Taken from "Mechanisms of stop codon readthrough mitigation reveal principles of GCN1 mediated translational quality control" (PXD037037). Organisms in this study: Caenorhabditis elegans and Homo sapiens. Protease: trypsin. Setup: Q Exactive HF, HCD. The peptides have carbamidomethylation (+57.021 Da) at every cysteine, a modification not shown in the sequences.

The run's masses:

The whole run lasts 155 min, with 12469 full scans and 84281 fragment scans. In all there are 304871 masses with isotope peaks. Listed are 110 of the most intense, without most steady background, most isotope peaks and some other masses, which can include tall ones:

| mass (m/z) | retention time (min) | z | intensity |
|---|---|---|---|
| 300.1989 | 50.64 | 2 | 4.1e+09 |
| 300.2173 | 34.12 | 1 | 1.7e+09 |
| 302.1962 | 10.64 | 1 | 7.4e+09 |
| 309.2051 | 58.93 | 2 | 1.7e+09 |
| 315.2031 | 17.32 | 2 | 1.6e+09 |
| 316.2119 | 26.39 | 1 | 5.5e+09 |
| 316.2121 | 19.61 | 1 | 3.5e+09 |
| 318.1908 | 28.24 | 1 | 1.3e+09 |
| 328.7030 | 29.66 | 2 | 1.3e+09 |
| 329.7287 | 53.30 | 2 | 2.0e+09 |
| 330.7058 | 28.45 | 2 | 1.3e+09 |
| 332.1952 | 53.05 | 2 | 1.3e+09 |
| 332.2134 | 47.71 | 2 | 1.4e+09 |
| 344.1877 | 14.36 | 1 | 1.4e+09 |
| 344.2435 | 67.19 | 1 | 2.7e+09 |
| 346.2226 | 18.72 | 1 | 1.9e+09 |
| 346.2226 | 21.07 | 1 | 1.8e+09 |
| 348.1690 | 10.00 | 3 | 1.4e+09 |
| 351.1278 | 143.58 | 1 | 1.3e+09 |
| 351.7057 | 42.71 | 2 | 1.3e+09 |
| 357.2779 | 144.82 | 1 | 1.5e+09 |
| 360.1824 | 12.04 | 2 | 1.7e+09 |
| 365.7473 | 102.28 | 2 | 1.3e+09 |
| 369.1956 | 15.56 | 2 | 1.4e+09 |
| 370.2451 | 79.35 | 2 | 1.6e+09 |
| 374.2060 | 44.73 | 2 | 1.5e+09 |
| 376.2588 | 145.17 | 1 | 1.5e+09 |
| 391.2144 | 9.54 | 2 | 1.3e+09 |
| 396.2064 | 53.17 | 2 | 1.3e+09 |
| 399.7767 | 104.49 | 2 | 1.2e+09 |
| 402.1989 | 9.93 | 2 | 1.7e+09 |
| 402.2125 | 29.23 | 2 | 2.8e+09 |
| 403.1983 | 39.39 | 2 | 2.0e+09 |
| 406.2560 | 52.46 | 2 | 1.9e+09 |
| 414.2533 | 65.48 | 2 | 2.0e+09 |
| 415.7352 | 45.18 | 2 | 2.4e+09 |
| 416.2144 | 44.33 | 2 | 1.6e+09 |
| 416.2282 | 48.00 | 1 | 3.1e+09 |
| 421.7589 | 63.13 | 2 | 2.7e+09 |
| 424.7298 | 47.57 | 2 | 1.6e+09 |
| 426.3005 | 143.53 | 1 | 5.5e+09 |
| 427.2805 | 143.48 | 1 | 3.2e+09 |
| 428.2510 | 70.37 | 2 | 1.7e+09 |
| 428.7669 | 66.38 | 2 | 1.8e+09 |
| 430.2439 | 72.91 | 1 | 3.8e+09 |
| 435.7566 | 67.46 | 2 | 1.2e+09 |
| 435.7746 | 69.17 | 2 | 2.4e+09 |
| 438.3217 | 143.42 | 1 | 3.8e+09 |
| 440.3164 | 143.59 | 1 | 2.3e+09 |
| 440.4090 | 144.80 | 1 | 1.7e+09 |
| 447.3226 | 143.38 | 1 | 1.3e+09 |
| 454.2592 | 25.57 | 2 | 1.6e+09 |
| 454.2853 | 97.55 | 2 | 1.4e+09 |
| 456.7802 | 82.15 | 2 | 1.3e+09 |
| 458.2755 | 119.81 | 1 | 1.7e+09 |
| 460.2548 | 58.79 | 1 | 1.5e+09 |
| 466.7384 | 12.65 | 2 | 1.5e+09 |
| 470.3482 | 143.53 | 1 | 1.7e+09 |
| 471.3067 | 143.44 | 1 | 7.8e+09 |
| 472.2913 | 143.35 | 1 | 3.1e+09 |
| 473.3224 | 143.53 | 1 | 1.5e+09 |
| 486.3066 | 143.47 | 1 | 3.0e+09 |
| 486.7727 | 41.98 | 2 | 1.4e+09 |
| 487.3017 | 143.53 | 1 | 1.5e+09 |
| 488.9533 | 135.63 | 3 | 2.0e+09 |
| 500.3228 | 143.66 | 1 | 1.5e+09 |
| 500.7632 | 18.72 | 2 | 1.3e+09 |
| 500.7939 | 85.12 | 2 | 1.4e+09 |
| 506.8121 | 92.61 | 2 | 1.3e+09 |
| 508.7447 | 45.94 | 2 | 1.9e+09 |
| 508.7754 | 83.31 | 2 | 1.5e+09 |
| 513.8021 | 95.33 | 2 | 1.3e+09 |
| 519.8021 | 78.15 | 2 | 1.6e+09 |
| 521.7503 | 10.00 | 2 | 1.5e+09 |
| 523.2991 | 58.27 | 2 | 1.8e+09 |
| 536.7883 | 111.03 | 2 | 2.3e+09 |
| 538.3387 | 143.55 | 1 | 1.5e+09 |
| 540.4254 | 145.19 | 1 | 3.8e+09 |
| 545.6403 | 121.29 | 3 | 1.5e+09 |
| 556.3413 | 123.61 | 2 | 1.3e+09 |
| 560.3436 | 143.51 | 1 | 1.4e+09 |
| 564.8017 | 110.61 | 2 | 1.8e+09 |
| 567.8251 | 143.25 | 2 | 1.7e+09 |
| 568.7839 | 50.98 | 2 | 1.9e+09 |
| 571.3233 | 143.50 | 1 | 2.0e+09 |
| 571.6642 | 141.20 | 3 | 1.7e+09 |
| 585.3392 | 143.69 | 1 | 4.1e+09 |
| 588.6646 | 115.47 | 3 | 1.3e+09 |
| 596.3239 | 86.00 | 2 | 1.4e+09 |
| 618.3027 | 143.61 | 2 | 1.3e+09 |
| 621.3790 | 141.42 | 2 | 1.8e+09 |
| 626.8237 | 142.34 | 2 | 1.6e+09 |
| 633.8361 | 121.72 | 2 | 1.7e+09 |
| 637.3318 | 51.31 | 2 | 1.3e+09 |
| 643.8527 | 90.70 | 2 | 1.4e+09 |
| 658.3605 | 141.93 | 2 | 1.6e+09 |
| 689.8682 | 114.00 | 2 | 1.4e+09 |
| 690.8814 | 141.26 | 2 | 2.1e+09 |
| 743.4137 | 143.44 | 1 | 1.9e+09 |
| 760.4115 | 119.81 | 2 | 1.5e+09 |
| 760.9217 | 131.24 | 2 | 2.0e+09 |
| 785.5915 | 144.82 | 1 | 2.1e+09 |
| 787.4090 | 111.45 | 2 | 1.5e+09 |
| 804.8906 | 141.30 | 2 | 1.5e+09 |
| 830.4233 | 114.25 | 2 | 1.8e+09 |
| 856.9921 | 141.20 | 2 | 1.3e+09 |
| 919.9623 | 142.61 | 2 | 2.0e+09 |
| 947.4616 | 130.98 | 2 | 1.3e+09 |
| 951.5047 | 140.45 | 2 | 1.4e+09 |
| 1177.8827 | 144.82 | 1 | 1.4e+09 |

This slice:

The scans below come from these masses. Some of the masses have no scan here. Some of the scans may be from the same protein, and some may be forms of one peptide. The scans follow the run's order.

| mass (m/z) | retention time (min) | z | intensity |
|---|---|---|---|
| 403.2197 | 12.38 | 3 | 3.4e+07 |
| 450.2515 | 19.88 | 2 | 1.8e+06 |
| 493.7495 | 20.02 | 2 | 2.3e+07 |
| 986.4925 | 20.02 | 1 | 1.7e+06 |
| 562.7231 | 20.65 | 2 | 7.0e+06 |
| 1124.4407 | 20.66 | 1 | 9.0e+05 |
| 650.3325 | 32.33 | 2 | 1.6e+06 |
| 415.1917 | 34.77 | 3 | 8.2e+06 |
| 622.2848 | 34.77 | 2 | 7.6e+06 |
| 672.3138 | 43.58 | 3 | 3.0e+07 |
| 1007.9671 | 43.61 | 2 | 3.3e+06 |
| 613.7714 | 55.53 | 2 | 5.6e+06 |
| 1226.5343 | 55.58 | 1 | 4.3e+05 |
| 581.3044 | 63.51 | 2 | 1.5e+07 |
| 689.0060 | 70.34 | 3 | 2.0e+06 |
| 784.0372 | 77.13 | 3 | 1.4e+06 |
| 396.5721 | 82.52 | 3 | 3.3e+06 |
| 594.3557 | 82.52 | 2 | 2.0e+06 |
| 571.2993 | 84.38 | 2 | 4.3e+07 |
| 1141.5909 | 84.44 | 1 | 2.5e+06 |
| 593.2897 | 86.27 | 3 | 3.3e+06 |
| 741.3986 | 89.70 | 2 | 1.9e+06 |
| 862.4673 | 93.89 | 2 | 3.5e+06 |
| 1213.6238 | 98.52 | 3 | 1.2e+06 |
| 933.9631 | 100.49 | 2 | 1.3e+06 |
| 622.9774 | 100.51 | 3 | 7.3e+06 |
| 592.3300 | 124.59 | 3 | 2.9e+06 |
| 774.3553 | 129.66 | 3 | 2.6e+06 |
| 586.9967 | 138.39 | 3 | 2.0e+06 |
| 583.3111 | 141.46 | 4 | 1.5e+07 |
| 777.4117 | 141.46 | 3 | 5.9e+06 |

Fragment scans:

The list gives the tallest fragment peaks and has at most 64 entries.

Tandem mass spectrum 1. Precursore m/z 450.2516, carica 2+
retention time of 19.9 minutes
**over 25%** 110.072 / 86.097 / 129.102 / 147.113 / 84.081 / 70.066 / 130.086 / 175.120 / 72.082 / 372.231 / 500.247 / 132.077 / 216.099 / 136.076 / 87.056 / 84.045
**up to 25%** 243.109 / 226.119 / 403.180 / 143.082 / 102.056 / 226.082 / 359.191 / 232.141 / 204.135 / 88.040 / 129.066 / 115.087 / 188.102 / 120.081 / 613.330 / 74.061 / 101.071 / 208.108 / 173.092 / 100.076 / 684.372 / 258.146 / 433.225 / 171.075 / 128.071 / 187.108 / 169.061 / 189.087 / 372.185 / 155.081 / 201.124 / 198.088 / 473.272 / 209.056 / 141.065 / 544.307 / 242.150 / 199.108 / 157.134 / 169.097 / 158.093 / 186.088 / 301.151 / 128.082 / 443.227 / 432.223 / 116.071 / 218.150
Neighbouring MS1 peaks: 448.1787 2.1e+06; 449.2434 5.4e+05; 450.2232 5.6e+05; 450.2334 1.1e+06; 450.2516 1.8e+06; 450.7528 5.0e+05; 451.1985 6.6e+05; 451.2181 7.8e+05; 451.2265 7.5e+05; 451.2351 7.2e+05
Assignments:
147.113,y1
473.272,y4
544.307,y5
243.109,b2
129.102,y1-H2O
130.086,y1-NH3
258.146,y2-NH3
226.082,b2-NH3
87.056,a1
70.066,imm P
74.061,imm T
84.045,imm Q-NH3
84.081,imm K-NH3
86.097,imm L/I
101.071,imm Q
Assignment: NQLATPQK
ID confidence: 0.99
Runners-up: none

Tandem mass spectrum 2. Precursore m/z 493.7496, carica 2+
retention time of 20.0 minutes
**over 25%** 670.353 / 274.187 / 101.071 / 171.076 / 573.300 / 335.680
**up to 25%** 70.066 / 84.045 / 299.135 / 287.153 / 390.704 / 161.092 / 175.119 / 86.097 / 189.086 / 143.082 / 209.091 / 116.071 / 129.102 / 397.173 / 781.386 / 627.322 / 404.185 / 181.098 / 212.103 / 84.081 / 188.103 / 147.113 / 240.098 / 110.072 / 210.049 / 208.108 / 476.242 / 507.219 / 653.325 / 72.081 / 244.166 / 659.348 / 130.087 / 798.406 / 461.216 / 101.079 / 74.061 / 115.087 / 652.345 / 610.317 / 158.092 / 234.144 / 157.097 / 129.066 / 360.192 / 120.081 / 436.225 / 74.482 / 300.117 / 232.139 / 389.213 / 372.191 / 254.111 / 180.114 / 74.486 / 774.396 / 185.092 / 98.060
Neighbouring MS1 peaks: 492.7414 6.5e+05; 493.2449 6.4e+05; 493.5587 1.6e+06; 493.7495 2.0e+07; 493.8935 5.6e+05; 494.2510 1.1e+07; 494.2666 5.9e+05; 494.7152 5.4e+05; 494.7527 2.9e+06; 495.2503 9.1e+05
Assignments:
175.119,y1
274.187,y2
389.213,y3
476.242,y4
573.300,y5
287.153,y5++
670.353,y6
335.680,y6++
798.406,y7
189.086,b2
158.092,y1-NH3
372.191,y3-NH3
652.345,y6-H2O
653.325,y6-NH3
781.386,y7-NH3
390.704,y7-H2O++
171.076,b2-H2O
299.135,b3-H2O
300.117,b3-NH3
397.173,b4-NH3
161.092,a2
157.097,int(PS-CO)
185.092,int(PS)
70.066,imm P
72.081,imm V
74.061,imm T
84.045,imm Q-NH3
101.071,imm Q
Assignment: STQPPSDVR
ID confidence: 0.99
Runners-up: none

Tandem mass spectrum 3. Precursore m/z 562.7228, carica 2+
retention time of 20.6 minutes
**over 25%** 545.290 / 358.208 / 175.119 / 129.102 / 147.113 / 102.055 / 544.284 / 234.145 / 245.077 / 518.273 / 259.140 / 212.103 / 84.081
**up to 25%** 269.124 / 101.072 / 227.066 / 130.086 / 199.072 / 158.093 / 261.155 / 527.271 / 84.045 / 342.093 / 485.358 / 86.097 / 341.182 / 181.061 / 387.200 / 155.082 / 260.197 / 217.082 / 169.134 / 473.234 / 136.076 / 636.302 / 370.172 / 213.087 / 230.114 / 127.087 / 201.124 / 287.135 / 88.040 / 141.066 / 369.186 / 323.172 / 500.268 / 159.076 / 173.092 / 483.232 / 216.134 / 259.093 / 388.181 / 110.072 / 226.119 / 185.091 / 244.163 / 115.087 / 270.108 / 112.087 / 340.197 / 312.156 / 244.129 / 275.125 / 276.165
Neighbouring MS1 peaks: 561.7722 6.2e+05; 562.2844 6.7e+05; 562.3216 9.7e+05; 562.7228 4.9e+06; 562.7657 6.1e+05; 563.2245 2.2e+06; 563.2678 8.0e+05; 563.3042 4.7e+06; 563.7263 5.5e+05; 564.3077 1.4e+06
Assignments:
147.113,y1
261.155,y2
358.208,y3
473.234,y4
636.302,y5
245.077,b2
129.102,y1-H2O
130.086,y1-NH3
244.129,y2-NH3
340.197,y3-H2O
341.182,y3-NH3
227.066,b2-H2O
342.093,b3-H2O
102.055,a1
217.082,a2
84.045,imm E-H2O
84.081,imm K-NH3
88.040,imm D
136.076,imm Y
Assignment: EDDEYDPNK
ID confidence: 0.99
Runners-up: none

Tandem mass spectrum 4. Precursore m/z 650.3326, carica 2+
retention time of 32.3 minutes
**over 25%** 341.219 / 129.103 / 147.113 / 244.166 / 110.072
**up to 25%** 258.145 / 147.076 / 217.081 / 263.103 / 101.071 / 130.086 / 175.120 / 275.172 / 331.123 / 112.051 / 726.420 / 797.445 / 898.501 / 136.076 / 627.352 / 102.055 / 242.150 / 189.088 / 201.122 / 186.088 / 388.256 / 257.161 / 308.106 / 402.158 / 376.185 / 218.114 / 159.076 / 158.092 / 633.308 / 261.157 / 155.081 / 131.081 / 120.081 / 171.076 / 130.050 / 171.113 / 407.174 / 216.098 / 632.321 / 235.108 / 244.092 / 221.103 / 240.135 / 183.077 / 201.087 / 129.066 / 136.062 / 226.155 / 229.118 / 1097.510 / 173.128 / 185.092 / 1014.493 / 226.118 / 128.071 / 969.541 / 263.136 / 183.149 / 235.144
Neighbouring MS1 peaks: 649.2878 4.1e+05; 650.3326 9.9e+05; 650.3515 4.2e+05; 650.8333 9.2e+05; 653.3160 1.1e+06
Assignments:
147.113,y1
244.166,y2
341.219,y3
627.352,y6
726.420,y7
797.445,y8
898.501,y9
969.541,y10
217.081,b2
331.123,b3
402.158,b4
129.103,y1-H2O
130.086,y1-NH3
226.155,y2-H2O
189.088,a2
240.135,int(VAS-H2O)
242.150,int(AVA)
258.145,int(VAS)
101.071,imm Q
Assignment: TDNATAVASQPPK
ID confidence: 0.99
Runners-up: none

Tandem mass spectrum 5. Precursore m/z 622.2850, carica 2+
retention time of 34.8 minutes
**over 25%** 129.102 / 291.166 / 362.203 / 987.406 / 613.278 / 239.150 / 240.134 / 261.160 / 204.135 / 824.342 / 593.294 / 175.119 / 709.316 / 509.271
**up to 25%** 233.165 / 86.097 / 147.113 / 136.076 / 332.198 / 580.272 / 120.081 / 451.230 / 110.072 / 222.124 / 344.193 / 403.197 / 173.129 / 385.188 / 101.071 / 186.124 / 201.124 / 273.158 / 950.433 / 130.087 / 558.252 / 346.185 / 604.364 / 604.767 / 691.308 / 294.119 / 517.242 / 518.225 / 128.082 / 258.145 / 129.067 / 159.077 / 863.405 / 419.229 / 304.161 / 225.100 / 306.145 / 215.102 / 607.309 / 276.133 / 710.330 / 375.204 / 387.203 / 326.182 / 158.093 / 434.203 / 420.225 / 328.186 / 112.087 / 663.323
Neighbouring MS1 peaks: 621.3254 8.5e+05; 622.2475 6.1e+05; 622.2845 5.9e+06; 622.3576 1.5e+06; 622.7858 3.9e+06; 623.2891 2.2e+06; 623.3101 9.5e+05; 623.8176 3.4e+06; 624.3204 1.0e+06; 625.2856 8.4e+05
Assignments:
175.119,y1
304.161,y2
451.230,y3
580.272,y4
709.316,y5
824.342,y6
987.406,y7
558.252,y8++
420.225,b3
158.093,y1-NH3
434.203,y3-NH3
691.308,y5-H2O
239.150,b2-H2O
240.134,b2-NH3
403.197,b3-NH3
517.242,b4-H2O
518.225,b4-NH3
101.071,a1
613.278,parent-H2O++
112.087,imm R-NH3
120.081,imm F
136.076,imm Y
Assignment: QKYDEEFER
ID confidence: 0.99
Runners-up: none

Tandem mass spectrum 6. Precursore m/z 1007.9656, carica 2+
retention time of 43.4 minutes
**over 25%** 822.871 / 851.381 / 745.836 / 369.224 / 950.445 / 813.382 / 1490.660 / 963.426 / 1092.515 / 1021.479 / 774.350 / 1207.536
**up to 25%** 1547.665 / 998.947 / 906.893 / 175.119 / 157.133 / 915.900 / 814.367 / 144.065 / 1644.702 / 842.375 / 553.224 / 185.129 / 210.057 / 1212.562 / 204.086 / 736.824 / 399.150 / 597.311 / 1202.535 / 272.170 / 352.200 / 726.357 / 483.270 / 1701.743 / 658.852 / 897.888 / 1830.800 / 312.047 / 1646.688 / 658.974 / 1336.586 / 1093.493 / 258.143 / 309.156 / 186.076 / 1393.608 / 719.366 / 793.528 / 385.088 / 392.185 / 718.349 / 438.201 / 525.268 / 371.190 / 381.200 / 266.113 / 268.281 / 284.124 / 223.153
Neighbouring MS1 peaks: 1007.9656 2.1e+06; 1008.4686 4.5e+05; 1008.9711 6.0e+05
Assignments:
175.119,y1
272.170,y2
369.224,y3
483.270,y4
597.311,y5
726.357,y6
813.382,y7
950.445,y8
1021.479,y9
1092.515,y10
1207.536,y11
1336.586,y12
1393.608,y13
1490.660,y14
745.836,y14++
1547.665,y15
774.350,y15++
822.871,y16++
1701.743,y17
851.381,y17++
1830.800,y18
915.900,y18++
185.129,b2
371.190,b4
525.268,b6
1202.535,b13
1646.688,b17
352.200,y3-NH3
736.824,y14-H2O++
814.367,y16-NH3++
842.375,y17-H2O++
906.893,y18-H2O++
963.426,y19-H2O++
157.133,a2
998.947,parent-H2O++
266.113,int(EGP-H2O)
284.124,int(EGP)
309.156,int(NPP)
399.150,int(PGED)
438.201,int(PGPGE)
553.224,int(PGPGED)
Assignment: ALEGPGPGEDAAHSENNPPR
ID confidence: 0.99
Runners-up: none

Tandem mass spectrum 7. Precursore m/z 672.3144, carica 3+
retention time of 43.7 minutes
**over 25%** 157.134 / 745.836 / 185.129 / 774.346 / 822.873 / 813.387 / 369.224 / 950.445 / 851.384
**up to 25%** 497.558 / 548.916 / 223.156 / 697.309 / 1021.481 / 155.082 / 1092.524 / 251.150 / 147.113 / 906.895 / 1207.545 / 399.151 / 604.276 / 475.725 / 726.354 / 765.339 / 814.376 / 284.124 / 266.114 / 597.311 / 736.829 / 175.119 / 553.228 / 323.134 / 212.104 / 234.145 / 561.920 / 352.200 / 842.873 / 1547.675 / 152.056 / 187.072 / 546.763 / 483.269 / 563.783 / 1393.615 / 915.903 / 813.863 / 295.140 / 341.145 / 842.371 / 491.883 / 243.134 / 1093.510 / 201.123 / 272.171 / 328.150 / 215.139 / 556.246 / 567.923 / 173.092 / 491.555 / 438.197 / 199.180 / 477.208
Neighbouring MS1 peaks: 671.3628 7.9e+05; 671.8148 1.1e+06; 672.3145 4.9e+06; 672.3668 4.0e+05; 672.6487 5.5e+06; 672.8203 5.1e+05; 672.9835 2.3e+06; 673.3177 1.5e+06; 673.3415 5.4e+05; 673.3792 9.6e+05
Same neutral mass as scan 6, at another charge and at about the same time. The peaks in common include scan 6's y11, y13, y14++, y15, y15++, y16++, y17++ and y18++.
Assignments:
175.119,y1
272.171,y2
369.224,y3
483.269,y4
597.311,y5
726.354,y6
813.387,y7
950.445,y8
475.725,y8++
1021.481,y9
1092.524,y10
546.763,y10++
1207.545,y11
604.276,y11++
1393.615,y13
697.309,y13++
745.836,y14++
1547.675,y15
774.346,y15++
822.873,y16++
851.384,y17++
567.923,y17+++
915.903,y18++
185.129,b2
352.200,y3-NH3
736.829,y14-H2O++
765.339,y15-H2O++
813.863,y16-H2O++
842.371,y17-H2O++
842.873,y17-NH3++
906.895,y18-H2O++
157.134,a2
155.082,int(GP)
187.072,int(EG)
212.104,int(NP)
215.139,int(LE-CO)
243.134,int(LE)
266.114,int(EGP-H2O)
284.124,int(EGP)
341.145,int(EGPG)
399.151,int(PGED)
438.197,int(PGPGE)
553.228,int(PGPGED)
Assignment: ALEGPGPGEDAAHSENNPPR
ID confidence: 0.99
Runners-up: none

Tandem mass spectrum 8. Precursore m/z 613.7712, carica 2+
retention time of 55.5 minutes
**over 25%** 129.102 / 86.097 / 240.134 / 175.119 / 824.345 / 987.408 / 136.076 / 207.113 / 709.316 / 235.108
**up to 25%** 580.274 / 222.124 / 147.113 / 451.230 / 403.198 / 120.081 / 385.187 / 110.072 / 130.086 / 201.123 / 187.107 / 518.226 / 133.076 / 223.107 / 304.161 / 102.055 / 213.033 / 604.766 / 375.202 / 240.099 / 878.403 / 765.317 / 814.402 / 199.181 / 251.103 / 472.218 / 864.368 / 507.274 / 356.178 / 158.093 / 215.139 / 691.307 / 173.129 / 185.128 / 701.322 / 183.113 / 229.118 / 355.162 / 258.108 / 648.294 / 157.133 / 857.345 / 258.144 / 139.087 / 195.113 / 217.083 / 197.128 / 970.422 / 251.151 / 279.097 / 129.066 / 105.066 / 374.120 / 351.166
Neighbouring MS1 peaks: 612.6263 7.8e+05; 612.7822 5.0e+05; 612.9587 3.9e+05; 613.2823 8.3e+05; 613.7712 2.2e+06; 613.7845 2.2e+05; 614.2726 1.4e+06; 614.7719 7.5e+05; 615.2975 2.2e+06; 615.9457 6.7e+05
Against scan 5, this peptide measures about 17.03 Da lighter. The peaks in common include that scan's y1, y2, y3, y4, y5, y6 and y7. Moved by the same mass: scan 5's b3 to 403.198.
Assignments:
175.119,y1
304.161,y2
451.230,y3
580.274,y4
709.316,y5
355.162,y5++
824.345,y6
987.408,y7
240.134,b2
403.198,b3
518.226,b4
158.093,y1-NH3
691.307,y5-H2O
222.124,b2-H2O
223.107,b2-NH3
385.187,b3-H2O
251.103,b4-NH3++
375.202,a3
604.766,parent-H2O++
279.097,int(YD)
374.120,int(DEE)
102.055,imm E
120.081,imm F
136.076,imm Y
Assignment: (-17.03)-QKYDEEFER
ID confidence: 0.99
Runners-up: none

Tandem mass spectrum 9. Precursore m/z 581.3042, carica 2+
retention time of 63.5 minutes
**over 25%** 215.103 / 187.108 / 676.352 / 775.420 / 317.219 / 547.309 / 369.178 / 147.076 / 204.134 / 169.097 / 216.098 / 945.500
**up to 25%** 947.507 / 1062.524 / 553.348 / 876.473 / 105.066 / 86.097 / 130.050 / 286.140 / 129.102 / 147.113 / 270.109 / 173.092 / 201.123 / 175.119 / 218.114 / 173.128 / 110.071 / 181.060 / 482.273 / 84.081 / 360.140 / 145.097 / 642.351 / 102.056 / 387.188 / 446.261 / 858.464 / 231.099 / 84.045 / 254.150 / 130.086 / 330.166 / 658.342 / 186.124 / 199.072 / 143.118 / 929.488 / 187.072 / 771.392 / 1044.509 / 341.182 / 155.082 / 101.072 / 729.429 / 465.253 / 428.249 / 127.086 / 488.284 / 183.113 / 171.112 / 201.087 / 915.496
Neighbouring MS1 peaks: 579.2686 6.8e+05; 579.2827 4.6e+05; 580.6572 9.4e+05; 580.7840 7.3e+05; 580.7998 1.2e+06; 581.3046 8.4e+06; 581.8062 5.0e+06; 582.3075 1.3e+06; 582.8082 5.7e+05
Assignments:
147.113,y1
204.134,y2
317.219,y3
446.261,y4
547.309,y5
676.352,y6
775.420,y7
876.473,y8
947.507,y9
1062.524,y10
215.103,b2
286.140,b3
387.188,b4
129.102,y1-H2O
130.086,y1-NH3
186.124,y2-H2O
428.249,y4-H2O
658.342,y6-H2O
330.166,y6-NH3++
858.464,y8-H2O
929.488,y9-H2O
465.253,y9-H2O++
369.178,b4-H2O
187.108,a2
143.118,int(LG-CO)
145.097,int(AT-CO)
155.082,int(AT-H2O)
171.112,int(LG)
173.092,int(AT)
173.128,int(TV-CO)
183.113,int(TV-H2O)
187.072,int(DA)
201.123,int(TV)
231.099,int(ET)
360.140,int(ETE)
84.045,imm E-H2O
84.081,imm K-NH3
86.097,imm L/I
102.056,imm E
Assignment: VDATVETELGK
ID confidence: 0.99
Runners-up: none

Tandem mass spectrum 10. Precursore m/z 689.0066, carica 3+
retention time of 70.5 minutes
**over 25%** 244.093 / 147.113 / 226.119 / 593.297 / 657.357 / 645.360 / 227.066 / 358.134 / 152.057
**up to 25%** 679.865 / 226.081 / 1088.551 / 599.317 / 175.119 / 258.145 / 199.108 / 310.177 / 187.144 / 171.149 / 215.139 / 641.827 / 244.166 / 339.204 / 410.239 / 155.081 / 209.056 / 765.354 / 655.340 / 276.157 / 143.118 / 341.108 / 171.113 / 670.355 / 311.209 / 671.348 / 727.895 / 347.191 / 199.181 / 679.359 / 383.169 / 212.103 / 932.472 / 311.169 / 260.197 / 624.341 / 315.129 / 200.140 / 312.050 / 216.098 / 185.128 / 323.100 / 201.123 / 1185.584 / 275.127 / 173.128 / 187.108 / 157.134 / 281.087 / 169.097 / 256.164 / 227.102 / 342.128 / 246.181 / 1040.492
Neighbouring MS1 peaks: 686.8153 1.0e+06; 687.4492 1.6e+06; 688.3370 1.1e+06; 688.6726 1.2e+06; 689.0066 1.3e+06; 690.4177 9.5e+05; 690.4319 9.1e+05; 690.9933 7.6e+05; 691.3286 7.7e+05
Assignments:
175.119,y1
599.317,y5
670.355,y6
1185.584,y11
593.297,y11++
641.827,y12++
383.169,b4
765.354,b8-H2O
Assignment: SSHAAEVTPPPASYAPETPR
ID confidence: 0.90
Runners-up: none

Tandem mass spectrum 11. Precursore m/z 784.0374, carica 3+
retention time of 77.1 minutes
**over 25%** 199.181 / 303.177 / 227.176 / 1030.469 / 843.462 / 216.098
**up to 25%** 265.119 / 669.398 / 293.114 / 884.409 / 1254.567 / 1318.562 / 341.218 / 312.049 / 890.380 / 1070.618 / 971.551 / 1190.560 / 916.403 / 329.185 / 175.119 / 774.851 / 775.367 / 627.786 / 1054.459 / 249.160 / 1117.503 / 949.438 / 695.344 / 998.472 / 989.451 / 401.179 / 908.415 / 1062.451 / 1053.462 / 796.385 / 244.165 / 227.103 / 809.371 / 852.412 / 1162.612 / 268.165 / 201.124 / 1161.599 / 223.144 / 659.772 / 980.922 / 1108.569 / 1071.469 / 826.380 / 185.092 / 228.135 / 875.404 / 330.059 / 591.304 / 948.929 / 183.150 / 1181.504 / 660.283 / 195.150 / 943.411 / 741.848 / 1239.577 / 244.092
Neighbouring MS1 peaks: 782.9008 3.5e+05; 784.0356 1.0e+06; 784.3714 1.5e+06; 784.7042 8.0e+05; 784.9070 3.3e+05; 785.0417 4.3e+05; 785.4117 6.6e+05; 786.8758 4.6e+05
Assignments:
175.119,y1
303.177,y2
1053.462,y8
1181.504,y9
1318.562,y10
659.772,y10++
916.403,y15++
980.922,y16++
1062.451,y17++
227.176,b2
401.179,y3-NH3
890.380,y7-CH4SO
989.451,y8-CH4SO
1117.503,y9-CH4SO
1254.567,y10-CH4SO
627.786,y10-CH4SO++
884.409,y15-CH4SO++
948.929,y16-CH4SO++
1030.469,y17-CH4SO++
199.181,a2
949.438,y16-CH4SO++ M+1
1054.459,y8 M+1
Assignment: LIYESQNAIHQVM(+15.99)QNM(+15.99)DQR
ID confidence: 0.90
Runners-up: none

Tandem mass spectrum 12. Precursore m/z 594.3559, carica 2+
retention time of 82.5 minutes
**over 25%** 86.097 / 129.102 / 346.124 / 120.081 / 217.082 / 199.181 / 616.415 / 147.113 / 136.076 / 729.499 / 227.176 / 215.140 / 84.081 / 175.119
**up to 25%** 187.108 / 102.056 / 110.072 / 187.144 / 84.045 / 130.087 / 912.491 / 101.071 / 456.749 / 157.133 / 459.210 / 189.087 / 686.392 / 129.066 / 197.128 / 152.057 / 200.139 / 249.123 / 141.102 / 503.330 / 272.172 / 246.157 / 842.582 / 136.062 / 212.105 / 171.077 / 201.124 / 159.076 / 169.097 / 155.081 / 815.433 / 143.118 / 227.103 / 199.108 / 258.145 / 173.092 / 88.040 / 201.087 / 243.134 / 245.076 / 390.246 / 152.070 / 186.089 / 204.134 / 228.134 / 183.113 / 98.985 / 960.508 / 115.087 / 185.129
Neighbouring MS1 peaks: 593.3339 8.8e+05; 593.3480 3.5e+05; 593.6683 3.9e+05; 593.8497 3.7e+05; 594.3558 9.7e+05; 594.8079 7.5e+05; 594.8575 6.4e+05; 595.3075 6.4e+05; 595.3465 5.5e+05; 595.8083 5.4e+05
Assignments:
147.113,y1
390.246,y3
503.330,y4
616.415,y5
729.499,y6
842.582,y7
217.082,b2
346.124,b3
459.210,b4
129.102,y1-H2O
130.087,y1-NH3
189.087,a2
84.045,imm E-H2O
84.081,imm K-NH3
86.097,imm L/I
88.040,imm D
102.056,imm E
Assignment: TDELIILSRK
ID confidence: 0.99
Runners-up: none

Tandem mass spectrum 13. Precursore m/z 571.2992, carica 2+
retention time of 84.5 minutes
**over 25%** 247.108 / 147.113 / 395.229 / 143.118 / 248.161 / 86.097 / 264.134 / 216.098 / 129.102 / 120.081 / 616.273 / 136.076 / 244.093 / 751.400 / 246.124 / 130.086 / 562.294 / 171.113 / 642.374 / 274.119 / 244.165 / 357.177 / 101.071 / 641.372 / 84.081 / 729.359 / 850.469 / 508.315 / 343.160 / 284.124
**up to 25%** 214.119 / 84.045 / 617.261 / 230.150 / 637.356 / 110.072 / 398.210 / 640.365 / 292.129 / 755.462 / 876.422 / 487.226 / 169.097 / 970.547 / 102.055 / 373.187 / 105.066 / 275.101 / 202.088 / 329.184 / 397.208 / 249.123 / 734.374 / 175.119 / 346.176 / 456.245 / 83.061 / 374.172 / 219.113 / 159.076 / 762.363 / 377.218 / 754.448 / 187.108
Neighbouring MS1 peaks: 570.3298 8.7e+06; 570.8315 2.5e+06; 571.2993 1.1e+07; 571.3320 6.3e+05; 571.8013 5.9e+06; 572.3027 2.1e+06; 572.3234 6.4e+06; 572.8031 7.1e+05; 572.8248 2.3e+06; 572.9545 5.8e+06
Assignments:
147.113,y1
248.161,y2
395.229,y3
508.315,y4
637.356,y5
751.400,y6
850.469,y7
292.129,b2
129.102,y1-H2O
130.086,y1-NH3
230.150,y2-H2O
377.218,y3-H2O
734.374,y6-NH3
274.119,b2-H2O
275.101,b2-NH3
373.187,b3-H2O
374.172,b3-NH3
487.226,b4-H2O
616.273,b5-H2O
617.261,b5-NH3
729.359,b6-H2O
876.422,b7-H2O
101.071,a1
264.134,a2
562.294,parent-H2O++
214.119,int(VN)
216.098,int(NE-CO)
244.093,int(NE)
249.123,int(FT)
343.160,int(VNE)
357.177,int(NEI)
456.245,int(VNEI)
84.045,imm E-H2O
84.081,imm K-NH3
86.097,imm L/I
102.055,imm E
120.081,imm F
136.076,imm Y
Assignment: QYVNEIFTK
ID confidence: 0.99
Runners-up: none

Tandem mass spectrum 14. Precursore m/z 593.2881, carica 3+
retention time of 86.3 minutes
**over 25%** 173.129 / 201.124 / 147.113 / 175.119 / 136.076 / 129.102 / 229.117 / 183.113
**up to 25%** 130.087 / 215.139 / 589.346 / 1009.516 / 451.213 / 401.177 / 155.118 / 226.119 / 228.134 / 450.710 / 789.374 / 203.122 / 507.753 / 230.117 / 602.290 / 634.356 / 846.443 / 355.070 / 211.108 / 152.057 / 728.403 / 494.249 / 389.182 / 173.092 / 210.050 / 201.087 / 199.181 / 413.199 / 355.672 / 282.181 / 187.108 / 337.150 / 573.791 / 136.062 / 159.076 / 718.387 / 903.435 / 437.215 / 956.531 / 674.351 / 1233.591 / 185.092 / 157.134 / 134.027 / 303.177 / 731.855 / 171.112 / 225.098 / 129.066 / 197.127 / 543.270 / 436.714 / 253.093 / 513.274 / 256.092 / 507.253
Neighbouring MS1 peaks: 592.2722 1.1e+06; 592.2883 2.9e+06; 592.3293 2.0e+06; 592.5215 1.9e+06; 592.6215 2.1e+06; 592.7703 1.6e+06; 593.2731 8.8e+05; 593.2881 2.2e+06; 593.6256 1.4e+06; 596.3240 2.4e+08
Assignments:
175.119,y1
589.346,y5
718.387,y6
846.443,y7
1009.516,y8
573.791,y9++
1233.591,y10
731.855,y13++
789.374,y14++
201.124,b2
183.113,b2-H2O
173.129,a2
136.076,imm Y
Assignment: SIDSAASHYQEPIGFR
ID confidence: 0.99
Runners-up: none

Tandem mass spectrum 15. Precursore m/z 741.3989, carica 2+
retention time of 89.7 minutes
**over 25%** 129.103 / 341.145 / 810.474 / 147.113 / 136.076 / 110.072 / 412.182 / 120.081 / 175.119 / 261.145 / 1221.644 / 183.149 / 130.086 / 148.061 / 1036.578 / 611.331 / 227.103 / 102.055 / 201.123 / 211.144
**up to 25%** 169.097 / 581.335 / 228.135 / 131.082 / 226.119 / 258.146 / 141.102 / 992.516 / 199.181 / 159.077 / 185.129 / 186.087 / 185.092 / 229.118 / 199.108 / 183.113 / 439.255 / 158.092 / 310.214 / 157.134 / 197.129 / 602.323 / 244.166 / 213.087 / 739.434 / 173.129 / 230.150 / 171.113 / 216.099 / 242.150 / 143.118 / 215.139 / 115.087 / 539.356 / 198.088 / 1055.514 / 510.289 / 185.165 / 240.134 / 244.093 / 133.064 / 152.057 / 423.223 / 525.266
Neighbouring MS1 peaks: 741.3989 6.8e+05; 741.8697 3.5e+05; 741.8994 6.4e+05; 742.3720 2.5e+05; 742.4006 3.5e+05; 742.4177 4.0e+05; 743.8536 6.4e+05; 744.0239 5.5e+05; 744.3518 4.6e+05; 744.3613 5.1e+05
Assignments:
148.061,y1
261.145,y2
230.150,b2
539.356,b5
739.434,b7
810.474,b8
1036.578,b10
1221.644,b12
611.331,b12++
602.323,b12-H2O++
102.055,imm E
Assignment: KTPLVEAAPENAIE
ID confidence: 0.99
Runners-up: none

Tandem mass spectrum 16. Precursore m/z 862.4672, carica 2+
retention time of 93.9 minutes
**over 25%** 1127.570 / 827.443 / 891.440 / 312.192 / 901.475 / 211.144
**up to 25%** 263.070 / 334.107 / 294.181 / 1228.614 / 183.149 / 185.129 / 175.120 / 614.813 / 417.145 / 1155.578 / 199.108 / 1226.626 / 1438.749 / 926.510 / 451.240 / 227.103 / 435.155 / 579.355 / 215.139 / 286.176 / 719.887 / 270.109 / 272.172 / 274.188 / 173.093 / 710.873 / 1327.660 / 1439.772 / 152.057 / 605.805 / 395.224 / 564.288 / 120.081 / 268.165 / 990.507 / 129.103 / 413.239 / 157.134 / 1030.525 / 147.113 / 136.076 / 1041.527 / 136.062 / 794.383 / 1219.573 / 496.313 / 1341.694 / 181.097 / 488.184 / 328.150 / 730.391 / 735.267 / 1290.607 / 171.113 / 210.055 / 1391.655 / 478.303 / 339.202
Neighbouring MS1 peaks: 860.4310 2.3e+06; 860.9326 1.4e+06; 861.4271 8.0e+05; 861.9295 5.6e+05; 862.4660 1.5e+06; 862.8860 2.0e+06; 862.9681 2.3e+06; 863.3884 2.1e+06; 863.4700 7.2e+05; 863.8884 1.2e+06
Assignments:
175.120,y1
272.172,y2
901.475,y9
451.240,y9++
1030.525,y10
1127.570,y11
564.288,y11++
1228.614,y12
614.813,y12++
1341.694,y13
1438.749,y14
719.887,y14++
185.129,b2
286.176,b3
496.313,b5
605.805,y12-H2O++
710.873,y14-H2O++
268.165,b3-H2O
478.303,b5-H2O
579.355,b6-H2O
157.134,a2
294.181,int(TPL-H2O)
312.192,int(TPL)
328.150,int(TPE)
413.239,int(TPLT)
Assignment: LATPLTPEPSSGTVTPR
ID confidence: 0.99
Runners-up: none
Probable co-eluting peptide: M(+15.99)DATANDVPPM(+15.99)FEVR, charge 2, m/z 862.89; its peaks: b2 263.070, y2 274.188, b3 334.107, b4 435.155, b7 735.267, y6 794.383, y7 891.440, y8 990.507, y10 1219.573, y11 1290.607, y12 1391.655

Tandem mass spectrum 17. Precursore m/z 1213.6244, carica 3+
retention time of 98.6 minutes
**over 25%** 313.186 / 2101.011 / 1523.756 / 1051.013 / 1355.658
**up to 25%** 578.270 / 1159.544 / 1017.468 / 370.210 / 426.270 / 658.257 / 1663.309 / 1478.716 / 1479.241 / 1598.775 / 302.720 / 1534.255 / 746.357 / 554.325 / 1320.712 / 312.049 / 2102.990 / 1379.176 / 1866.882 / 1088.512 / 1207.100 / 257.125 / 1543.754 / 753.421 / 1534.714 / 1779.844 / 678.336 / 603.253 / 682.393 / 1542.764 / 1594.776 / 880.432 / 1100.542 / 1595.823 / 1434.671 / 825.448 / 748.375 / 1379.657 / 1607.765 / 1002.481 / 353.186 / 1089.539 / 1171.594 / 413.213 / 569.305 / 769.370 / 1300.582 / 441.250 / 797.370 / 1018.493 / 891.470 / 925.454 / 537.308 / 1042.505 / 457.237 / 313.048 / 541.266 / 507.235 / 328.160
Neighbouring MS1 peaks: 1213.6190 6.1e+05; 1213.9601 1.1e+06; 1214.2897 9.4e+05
Assignments:
413.213,y3
541.266,y4
1017.468,y9
1088.512,y10
1159.544,y11
1355.658,y13
678.336,y13++
1523.756,y15
1594.776,y16
1779.844,y19
1866.882,y20
1002.481,y21++
2101.011,y22
1051.013,y22++
1100.542,y23++
1171.594,y25++
1207.100,y26++
1379.176,y30++
1478.716,y32++
1542.764,y33++
1663.309,y35++
313.186,b3
426.270,b4
554.325,b5
682.393,b6
753.421,b7
925.454,y20-NH3++
1042.505,y22-NH3++
1434.671,y31-NH3++
1534.255,y33-NH3++
537.308,b5-NH3
257.125,int(QQ)
328.160,int(QQA)
370.210,int(QIQ)
Assignment: LAQIQQAQTSGVAAAVPHSGGAAPAPVAAGGSFQQHEK picked at isotope +1
ID confidence: 0.99
Runners-up: none

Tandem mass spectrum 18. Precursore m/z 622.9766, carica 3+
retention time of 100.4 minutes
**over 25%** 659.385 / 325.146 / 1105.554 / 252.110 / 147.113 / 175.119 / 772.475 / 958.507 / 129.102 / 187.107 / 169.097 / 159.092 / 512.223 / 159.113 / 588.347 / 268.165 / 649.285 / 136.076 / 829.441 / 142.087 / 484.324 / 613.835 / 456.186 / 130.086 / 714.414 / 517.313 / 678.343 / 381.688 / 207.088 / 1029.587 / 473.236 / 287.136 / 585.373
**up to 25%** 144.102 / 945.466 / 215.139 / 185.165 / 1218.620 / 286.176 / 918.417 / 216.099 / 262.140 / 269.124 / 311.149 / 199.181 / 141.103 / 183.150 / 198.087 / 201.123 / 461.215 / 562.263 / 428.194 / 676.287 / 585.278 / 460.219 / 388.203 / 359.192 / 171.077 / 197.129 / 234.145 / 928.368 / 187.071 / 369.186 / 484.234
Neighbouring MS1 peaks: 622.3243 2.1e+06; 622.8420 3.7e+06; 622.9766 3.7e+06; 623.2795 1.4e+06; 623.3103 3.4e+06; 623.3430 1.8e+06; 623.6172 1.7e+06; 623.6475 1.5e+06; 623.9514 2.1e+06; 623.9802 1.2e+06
Assignments:
175.119,y1
484.324,y4
585.373,y5
714.414,y6
829.441,y7
1105.554,y9
252.110,b2
512.223,b4
649.285,b5
325.146,b5++
381.688,b6++
484.234,a4
136.076,imm Y
Assignment: HNPYHLFEDETPIVR
ID confidence: 0.99
Runners-up: none
Probable co-eluting peptide: QSAWLAAGSVVR, charge 2, m/z 622.84; its peaks: b2 216.099, b3 287.136, y5 517.313, y6 588.347, y7 659.385, y10 1029.587

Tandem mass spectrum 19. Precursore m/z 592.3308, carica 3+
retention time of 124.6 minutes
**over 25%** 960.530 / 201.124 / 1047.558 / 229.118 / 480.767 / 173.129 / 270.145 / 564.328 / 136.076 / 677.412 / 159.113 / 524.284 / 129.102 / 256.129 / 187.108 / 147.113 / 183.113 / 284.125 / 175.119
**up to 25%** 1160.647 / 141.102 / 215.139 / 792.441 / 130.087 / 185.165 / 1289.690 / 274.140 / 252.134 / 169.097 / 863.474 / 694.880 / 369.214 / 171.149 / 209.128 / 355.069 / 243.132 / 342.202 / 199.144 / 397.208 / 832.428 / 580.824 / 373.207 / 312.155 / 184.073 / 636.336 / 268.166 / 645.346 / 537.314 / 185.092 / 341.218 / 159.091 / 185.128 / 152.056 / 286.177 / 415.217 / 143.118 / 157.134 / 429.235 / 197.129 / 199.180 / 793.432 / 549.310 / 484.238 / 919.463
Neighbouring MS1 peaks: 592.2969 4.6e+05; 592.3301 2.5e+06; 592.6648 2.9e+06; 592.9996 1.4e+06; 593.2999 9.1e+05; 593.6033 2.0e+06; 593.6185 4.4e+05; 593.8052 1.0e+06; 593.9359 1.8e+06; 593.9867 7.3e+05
Assignments:
147.113,y1
564.328,y5
677.412,y6
792.441,y7
863.474,y8
960.530,y9
480.767,y9++
1047.558,y10
524.284,y10++
1160.647,y11
580.824,y11++
1289.690,y12
645.346,y12++
694.880,y13++
201.124,b2
129.102,y1-H2O
130.087,y1-NH3
636.336,y12-H2O++
183.113,b2-H2O
270.145,b3-H2O
369.214,b4-H2O
173.129,a2
141.102,int(PA-CO)
159.113,int(SV-CO)
169.097,int(PA)
171.149,int(VV-CO)
185.092,int(SP)
187.108,int(SV)
199.144,int(VV)
229.118,int(VE)
256.129,int(SPA)
268.166,int(SVV-H2O)
274.140,int(SSV)
284.125,int(PAD)
286.177,int(SVV)
342.202,int(VEL)
373.207,int(SSVV)
397.208,int(PADI)
415.217,int(SVVE)
429.235,int(VELS)
Assignment: ISSVVELSPADIGGFRK
ID confidence: 0.99
Runners-up: none

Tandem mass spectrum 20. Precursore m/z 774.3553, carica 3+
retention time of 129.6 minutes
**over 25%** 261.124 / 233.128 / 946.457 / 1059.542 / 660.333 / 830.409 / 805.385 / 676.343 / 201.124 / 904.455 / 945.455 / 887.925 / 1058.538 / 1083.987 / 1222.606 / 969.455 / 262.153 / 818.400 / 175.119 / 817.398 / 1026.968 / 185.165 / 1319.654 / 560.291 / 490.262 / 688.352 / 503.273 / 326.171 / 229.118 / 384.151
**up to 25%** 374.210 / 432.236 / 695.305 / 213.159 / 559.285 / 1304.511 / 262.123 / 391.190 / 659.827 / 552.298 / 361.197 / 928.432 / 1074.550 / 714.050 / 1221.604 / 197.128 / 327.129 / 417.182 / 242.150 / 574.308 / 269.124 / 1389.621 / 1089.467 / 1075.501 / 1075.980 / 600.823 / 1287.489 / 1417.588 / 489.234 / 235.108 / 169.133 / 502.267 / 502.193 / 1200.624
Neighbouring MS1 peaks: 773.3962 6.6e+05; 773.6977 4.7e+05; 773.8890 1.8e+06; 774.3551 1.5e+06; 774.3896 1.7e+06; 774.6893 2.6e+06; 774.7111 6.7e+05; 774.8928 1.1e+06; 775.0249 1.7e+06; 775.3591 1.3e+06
Assignments:
175.119,y1
262.153,y2
391.190,y3
490.262,y4
676.343,y5
805.385,y6
904.455,y7
1074.550,y9
830.409,y15++
887.925,y16++
969.455,y17++
1026.968,y18++
1083.987,y19++
269.124,b3
384.151,b4
1304.511,b13
1417.588,b14
1287.489,b13-NH3
242.150,int(AGI)
327.129,int(PND)
Assignment: GPNDYDGGRDEAGIVEWVESR
ID confidence: 0.99
Runners-up: none
Probable co-eluting peptide: DLPYLQENAAAWR, charge 2, m/z 773.89; its peaks: b2 229.118, b3 326.171, y2 361.197, y3 432.236, b4 489.234, y4 503.273, y5 574.308, y6 688.352, y7 817.398, y8 945.455, y9 1058.538, y10 1221.604

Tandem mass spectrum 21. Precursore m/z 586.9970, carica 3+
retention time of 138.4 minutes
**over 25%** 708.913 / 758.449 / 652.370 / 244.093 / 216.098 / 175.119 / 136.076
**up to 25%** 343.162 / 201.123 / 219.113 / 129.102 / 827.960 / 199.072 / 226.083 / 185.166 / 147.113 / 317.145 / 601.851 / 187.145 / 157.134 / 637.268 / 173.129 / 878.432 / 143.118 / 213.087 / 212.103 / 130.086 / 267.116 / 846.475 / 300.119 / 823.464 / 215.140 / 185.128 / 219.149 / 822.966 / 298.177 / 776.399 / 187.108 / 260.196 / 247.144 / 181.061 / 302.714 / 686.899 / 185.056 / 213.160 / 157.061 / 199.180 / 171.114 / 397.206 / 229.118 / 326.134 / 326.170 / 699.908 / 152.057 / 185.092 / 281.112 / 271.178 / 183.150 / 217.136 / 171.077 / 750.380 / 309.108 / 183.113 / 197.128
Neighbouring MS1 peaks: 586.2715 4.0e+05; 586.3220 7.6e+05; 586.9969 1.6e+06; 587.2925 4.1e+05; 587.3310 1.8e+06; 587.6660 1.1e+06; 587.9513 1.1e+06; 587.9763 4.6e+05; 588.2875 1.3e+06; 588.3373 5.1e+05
Assignments:
175.119,y1
846.475,y7
601.851,y10++
652.370,y11++
708.913,y12++
758.449,y13++
822.966,y14++
244.093,b2
343.162,b3
271.178,y2-NH3
699.908,y12-H2O++
226.083,b2-H2O
326.134,b3-NH3
216.098,a2
173.129,int(SL-CO)
183.113,int(SL-H2O)
185.166,int(VI-CO)
187.145,int(IT-CO)
197.128,int(IT-H2O)
201.123,int(SL)
213.160,int(VI)
215.140,int(IT)
229.118,int(EV)
823.464,y14++ M+1
Assignment: NEVITSLRDLTQTIR
ID confidence: 0.99
Runners-up: none

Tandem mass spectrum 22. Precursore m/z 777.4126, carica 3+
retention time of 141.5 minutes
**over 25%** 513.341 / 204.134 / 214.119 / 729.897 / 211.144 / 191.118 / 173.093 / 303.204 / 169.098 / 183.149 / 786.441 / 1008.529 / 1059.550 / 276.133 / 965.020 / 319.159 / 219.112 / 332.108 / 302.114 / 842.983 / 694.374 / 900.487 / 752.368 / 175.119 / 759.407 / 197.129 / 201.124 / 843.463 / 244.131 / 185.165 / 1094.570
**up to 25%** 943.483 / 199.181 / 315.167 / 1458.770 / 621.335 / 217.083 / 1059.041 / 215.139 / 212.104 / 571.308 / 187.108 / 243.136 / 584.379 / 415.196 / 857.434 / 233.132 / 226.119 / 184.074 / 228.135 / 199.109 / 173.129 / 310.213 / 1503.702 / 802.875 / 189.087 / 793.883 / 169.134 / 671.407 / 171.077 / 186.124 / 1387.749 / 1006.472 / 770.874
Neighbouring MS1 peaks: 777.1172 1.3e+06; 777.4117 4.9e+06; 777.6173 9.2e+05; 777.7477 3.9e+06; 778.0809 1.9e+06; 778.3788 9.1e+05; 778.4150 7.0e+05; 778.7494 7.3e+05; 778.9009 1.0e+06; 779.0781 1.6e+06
Assignments:
204.134,y2
303.204,y3
513.341,y5
584.379,y6
671.407,y7
1387.749,y12
694.374,y12++
1458.770,y13
729.897,y13++
786.441,y14++
842.983,y15++
900.487,y16++
965.020,y17++
1008.529,y18++
1059.041,y19++
1094.570,y20++
214.119,b3
315.167,b4
943.483,b10
187.108,y2-NH3
186.124,a3
169.098,int(AP)
171.077,int(TS-H2O)
173.093,int(AT)
183.149,int(PL-CO)
189.087,int(TS)
191.118,int(AF-CO)
211.144,int(PL)
217.083,int(SE)
219.112,int(AF)
226.119,int(AAT-H2O)
244.131,int(AAT)
310.213,int(PLV)
332.108,int(SED)
1059.550,y19++ M+1
Assignment: AAATSEDLLAFFREHSAPLVGK
ID confidence: 0.99
Runners-up: none

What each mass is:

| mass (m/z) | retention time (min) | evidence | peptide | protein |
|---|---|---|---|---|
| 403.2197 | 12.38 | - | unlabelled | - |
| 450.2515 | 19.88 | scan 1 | NQLATPQK | C09G9.1 |
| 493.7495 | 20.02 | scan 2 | STQPPSDVR | pqn-52 |
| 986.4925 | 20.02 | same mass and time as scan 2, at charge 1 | STQPPSDVR | pqn-52 |
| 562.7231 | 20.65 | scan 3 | EDDEYDPNK | ile-1 |
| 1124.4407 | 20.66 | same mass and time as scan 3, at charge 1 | EDDEYDPNK | ile-1 |
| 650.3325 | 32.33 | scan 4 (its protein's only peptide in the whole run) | TDNATAVASQPPK | rRNA-processing protein FYV7 (Q95QL6) (rests on one peptide) |
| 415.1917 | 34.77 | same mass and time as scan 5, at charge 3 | QKYDEEFER | ile-1 |
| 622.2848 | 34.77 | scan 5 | QKYDEEFER | ile-1 |
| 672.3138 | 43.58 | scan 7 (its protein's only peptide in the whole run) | ALEGPGPGEDAAHSENNPPR | vha-14 (rests on one peptide) |
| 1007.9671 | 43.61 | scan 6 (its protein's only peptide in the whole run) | ALEGPGPGEDAAHSENNPPR | vha-14 (rests on one peptide) |
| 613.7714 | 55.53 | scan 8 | (-17.03)-QKYDEEFER | ile-1 |
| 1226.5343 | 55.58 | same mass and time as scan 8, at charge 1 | (-17.03)-QKYDEEFER | ile-1 |
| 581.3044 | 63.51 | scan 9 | VDATVETELGK | C14B9.2 |
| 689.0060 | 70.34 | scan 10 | SSHAAEVTPPPASYAPETPR | C09G9.1 |
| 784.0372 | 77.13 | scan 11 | LIYESQNAIHQVM(+15.99)QNM(+15.99)DQR | ile-1 |
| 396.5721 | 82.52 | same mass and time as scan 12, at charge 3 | TDELIILSRK | txdc-12.2 |
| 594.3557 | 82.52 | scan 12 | TDELIILSRK | txdc-12.2 |
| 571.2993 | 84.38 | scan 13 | QYVNEIFTK | ile-1 |
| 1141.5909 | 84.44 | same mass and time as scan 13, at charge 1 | QYVNEIFTK | ile-1 |
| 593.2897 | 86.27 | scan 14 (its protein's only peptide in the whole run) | SIDSAASHYQEPIGFR | sup-17 (rests on one peptide) |
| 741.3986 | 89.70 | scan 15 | KTPLVEAAPENAIE | Y54E10A.10 |
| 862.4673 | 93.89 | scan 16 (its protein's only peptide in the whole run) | LATPLTPEPSSGTVTPR | Phosphorylase b kinase regulatory subunit (H2L0I6) (rests on one peptide) |
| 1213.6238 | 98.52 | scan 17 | LAQIQQAQTSGVAAAVPHSGGAAPAPVAAGGSFQQHEK picked at isotope +1 | ile-1 |
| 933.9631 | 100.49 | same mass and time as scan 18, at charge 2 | HNPYHLFEDETPIVR | Y54E10A.10 |
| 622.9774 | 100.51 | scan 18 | HNPYHLFEDETPIVR | Y54E10A.10 |
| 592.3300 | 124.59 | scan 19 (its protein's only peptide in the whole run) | ISSVVELSPADIGGFRK | psmd-9 (rests on one peptide) |
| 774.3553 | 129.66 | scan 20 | GPNDYDGGRDEAGIVEWVESR | C14B9.2 |
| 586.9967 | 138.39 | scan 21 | NEVITSLRDLTQTIR | ile-1 |
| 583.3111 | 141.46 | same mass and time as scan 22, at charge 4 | AAATSEDLLAFFREHSAPLVGK | C14B9.2 |
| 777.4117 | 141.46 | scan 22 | AAATSEDLLAFFREHSAPLVGK | C14B9.2 |

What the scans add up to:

- Scans 1 and 10: 2 peptides of Rhomboid domain-containing protein (C09G9.1, Q17871). These scans cover residues 185-204 and 299-306 of its 416 residues.
- Scans 3, 5, 8, 11, 13, 17 and 21: 6 peptides of ERGIC-53-like protein (ile-1, G5EDE8). These scans cover residues 269-277, 299-307, 319-390 and 394-402 of its 492 residues.
- Scans 9, 20 and 22: 3 peptides of Probable protein disulfide-isomerase A4 (C14B9.2, P34329). These scans cover residues 89-99, 117-137 and 347-368 of its 618 residues.
- Scans 15 and 18: 2 peptides of Ribosome production factor 2 homolog (Y54E10A.10, Q9N3F0). These scans cover residues 63-77 and 284-297 of its 297 residues.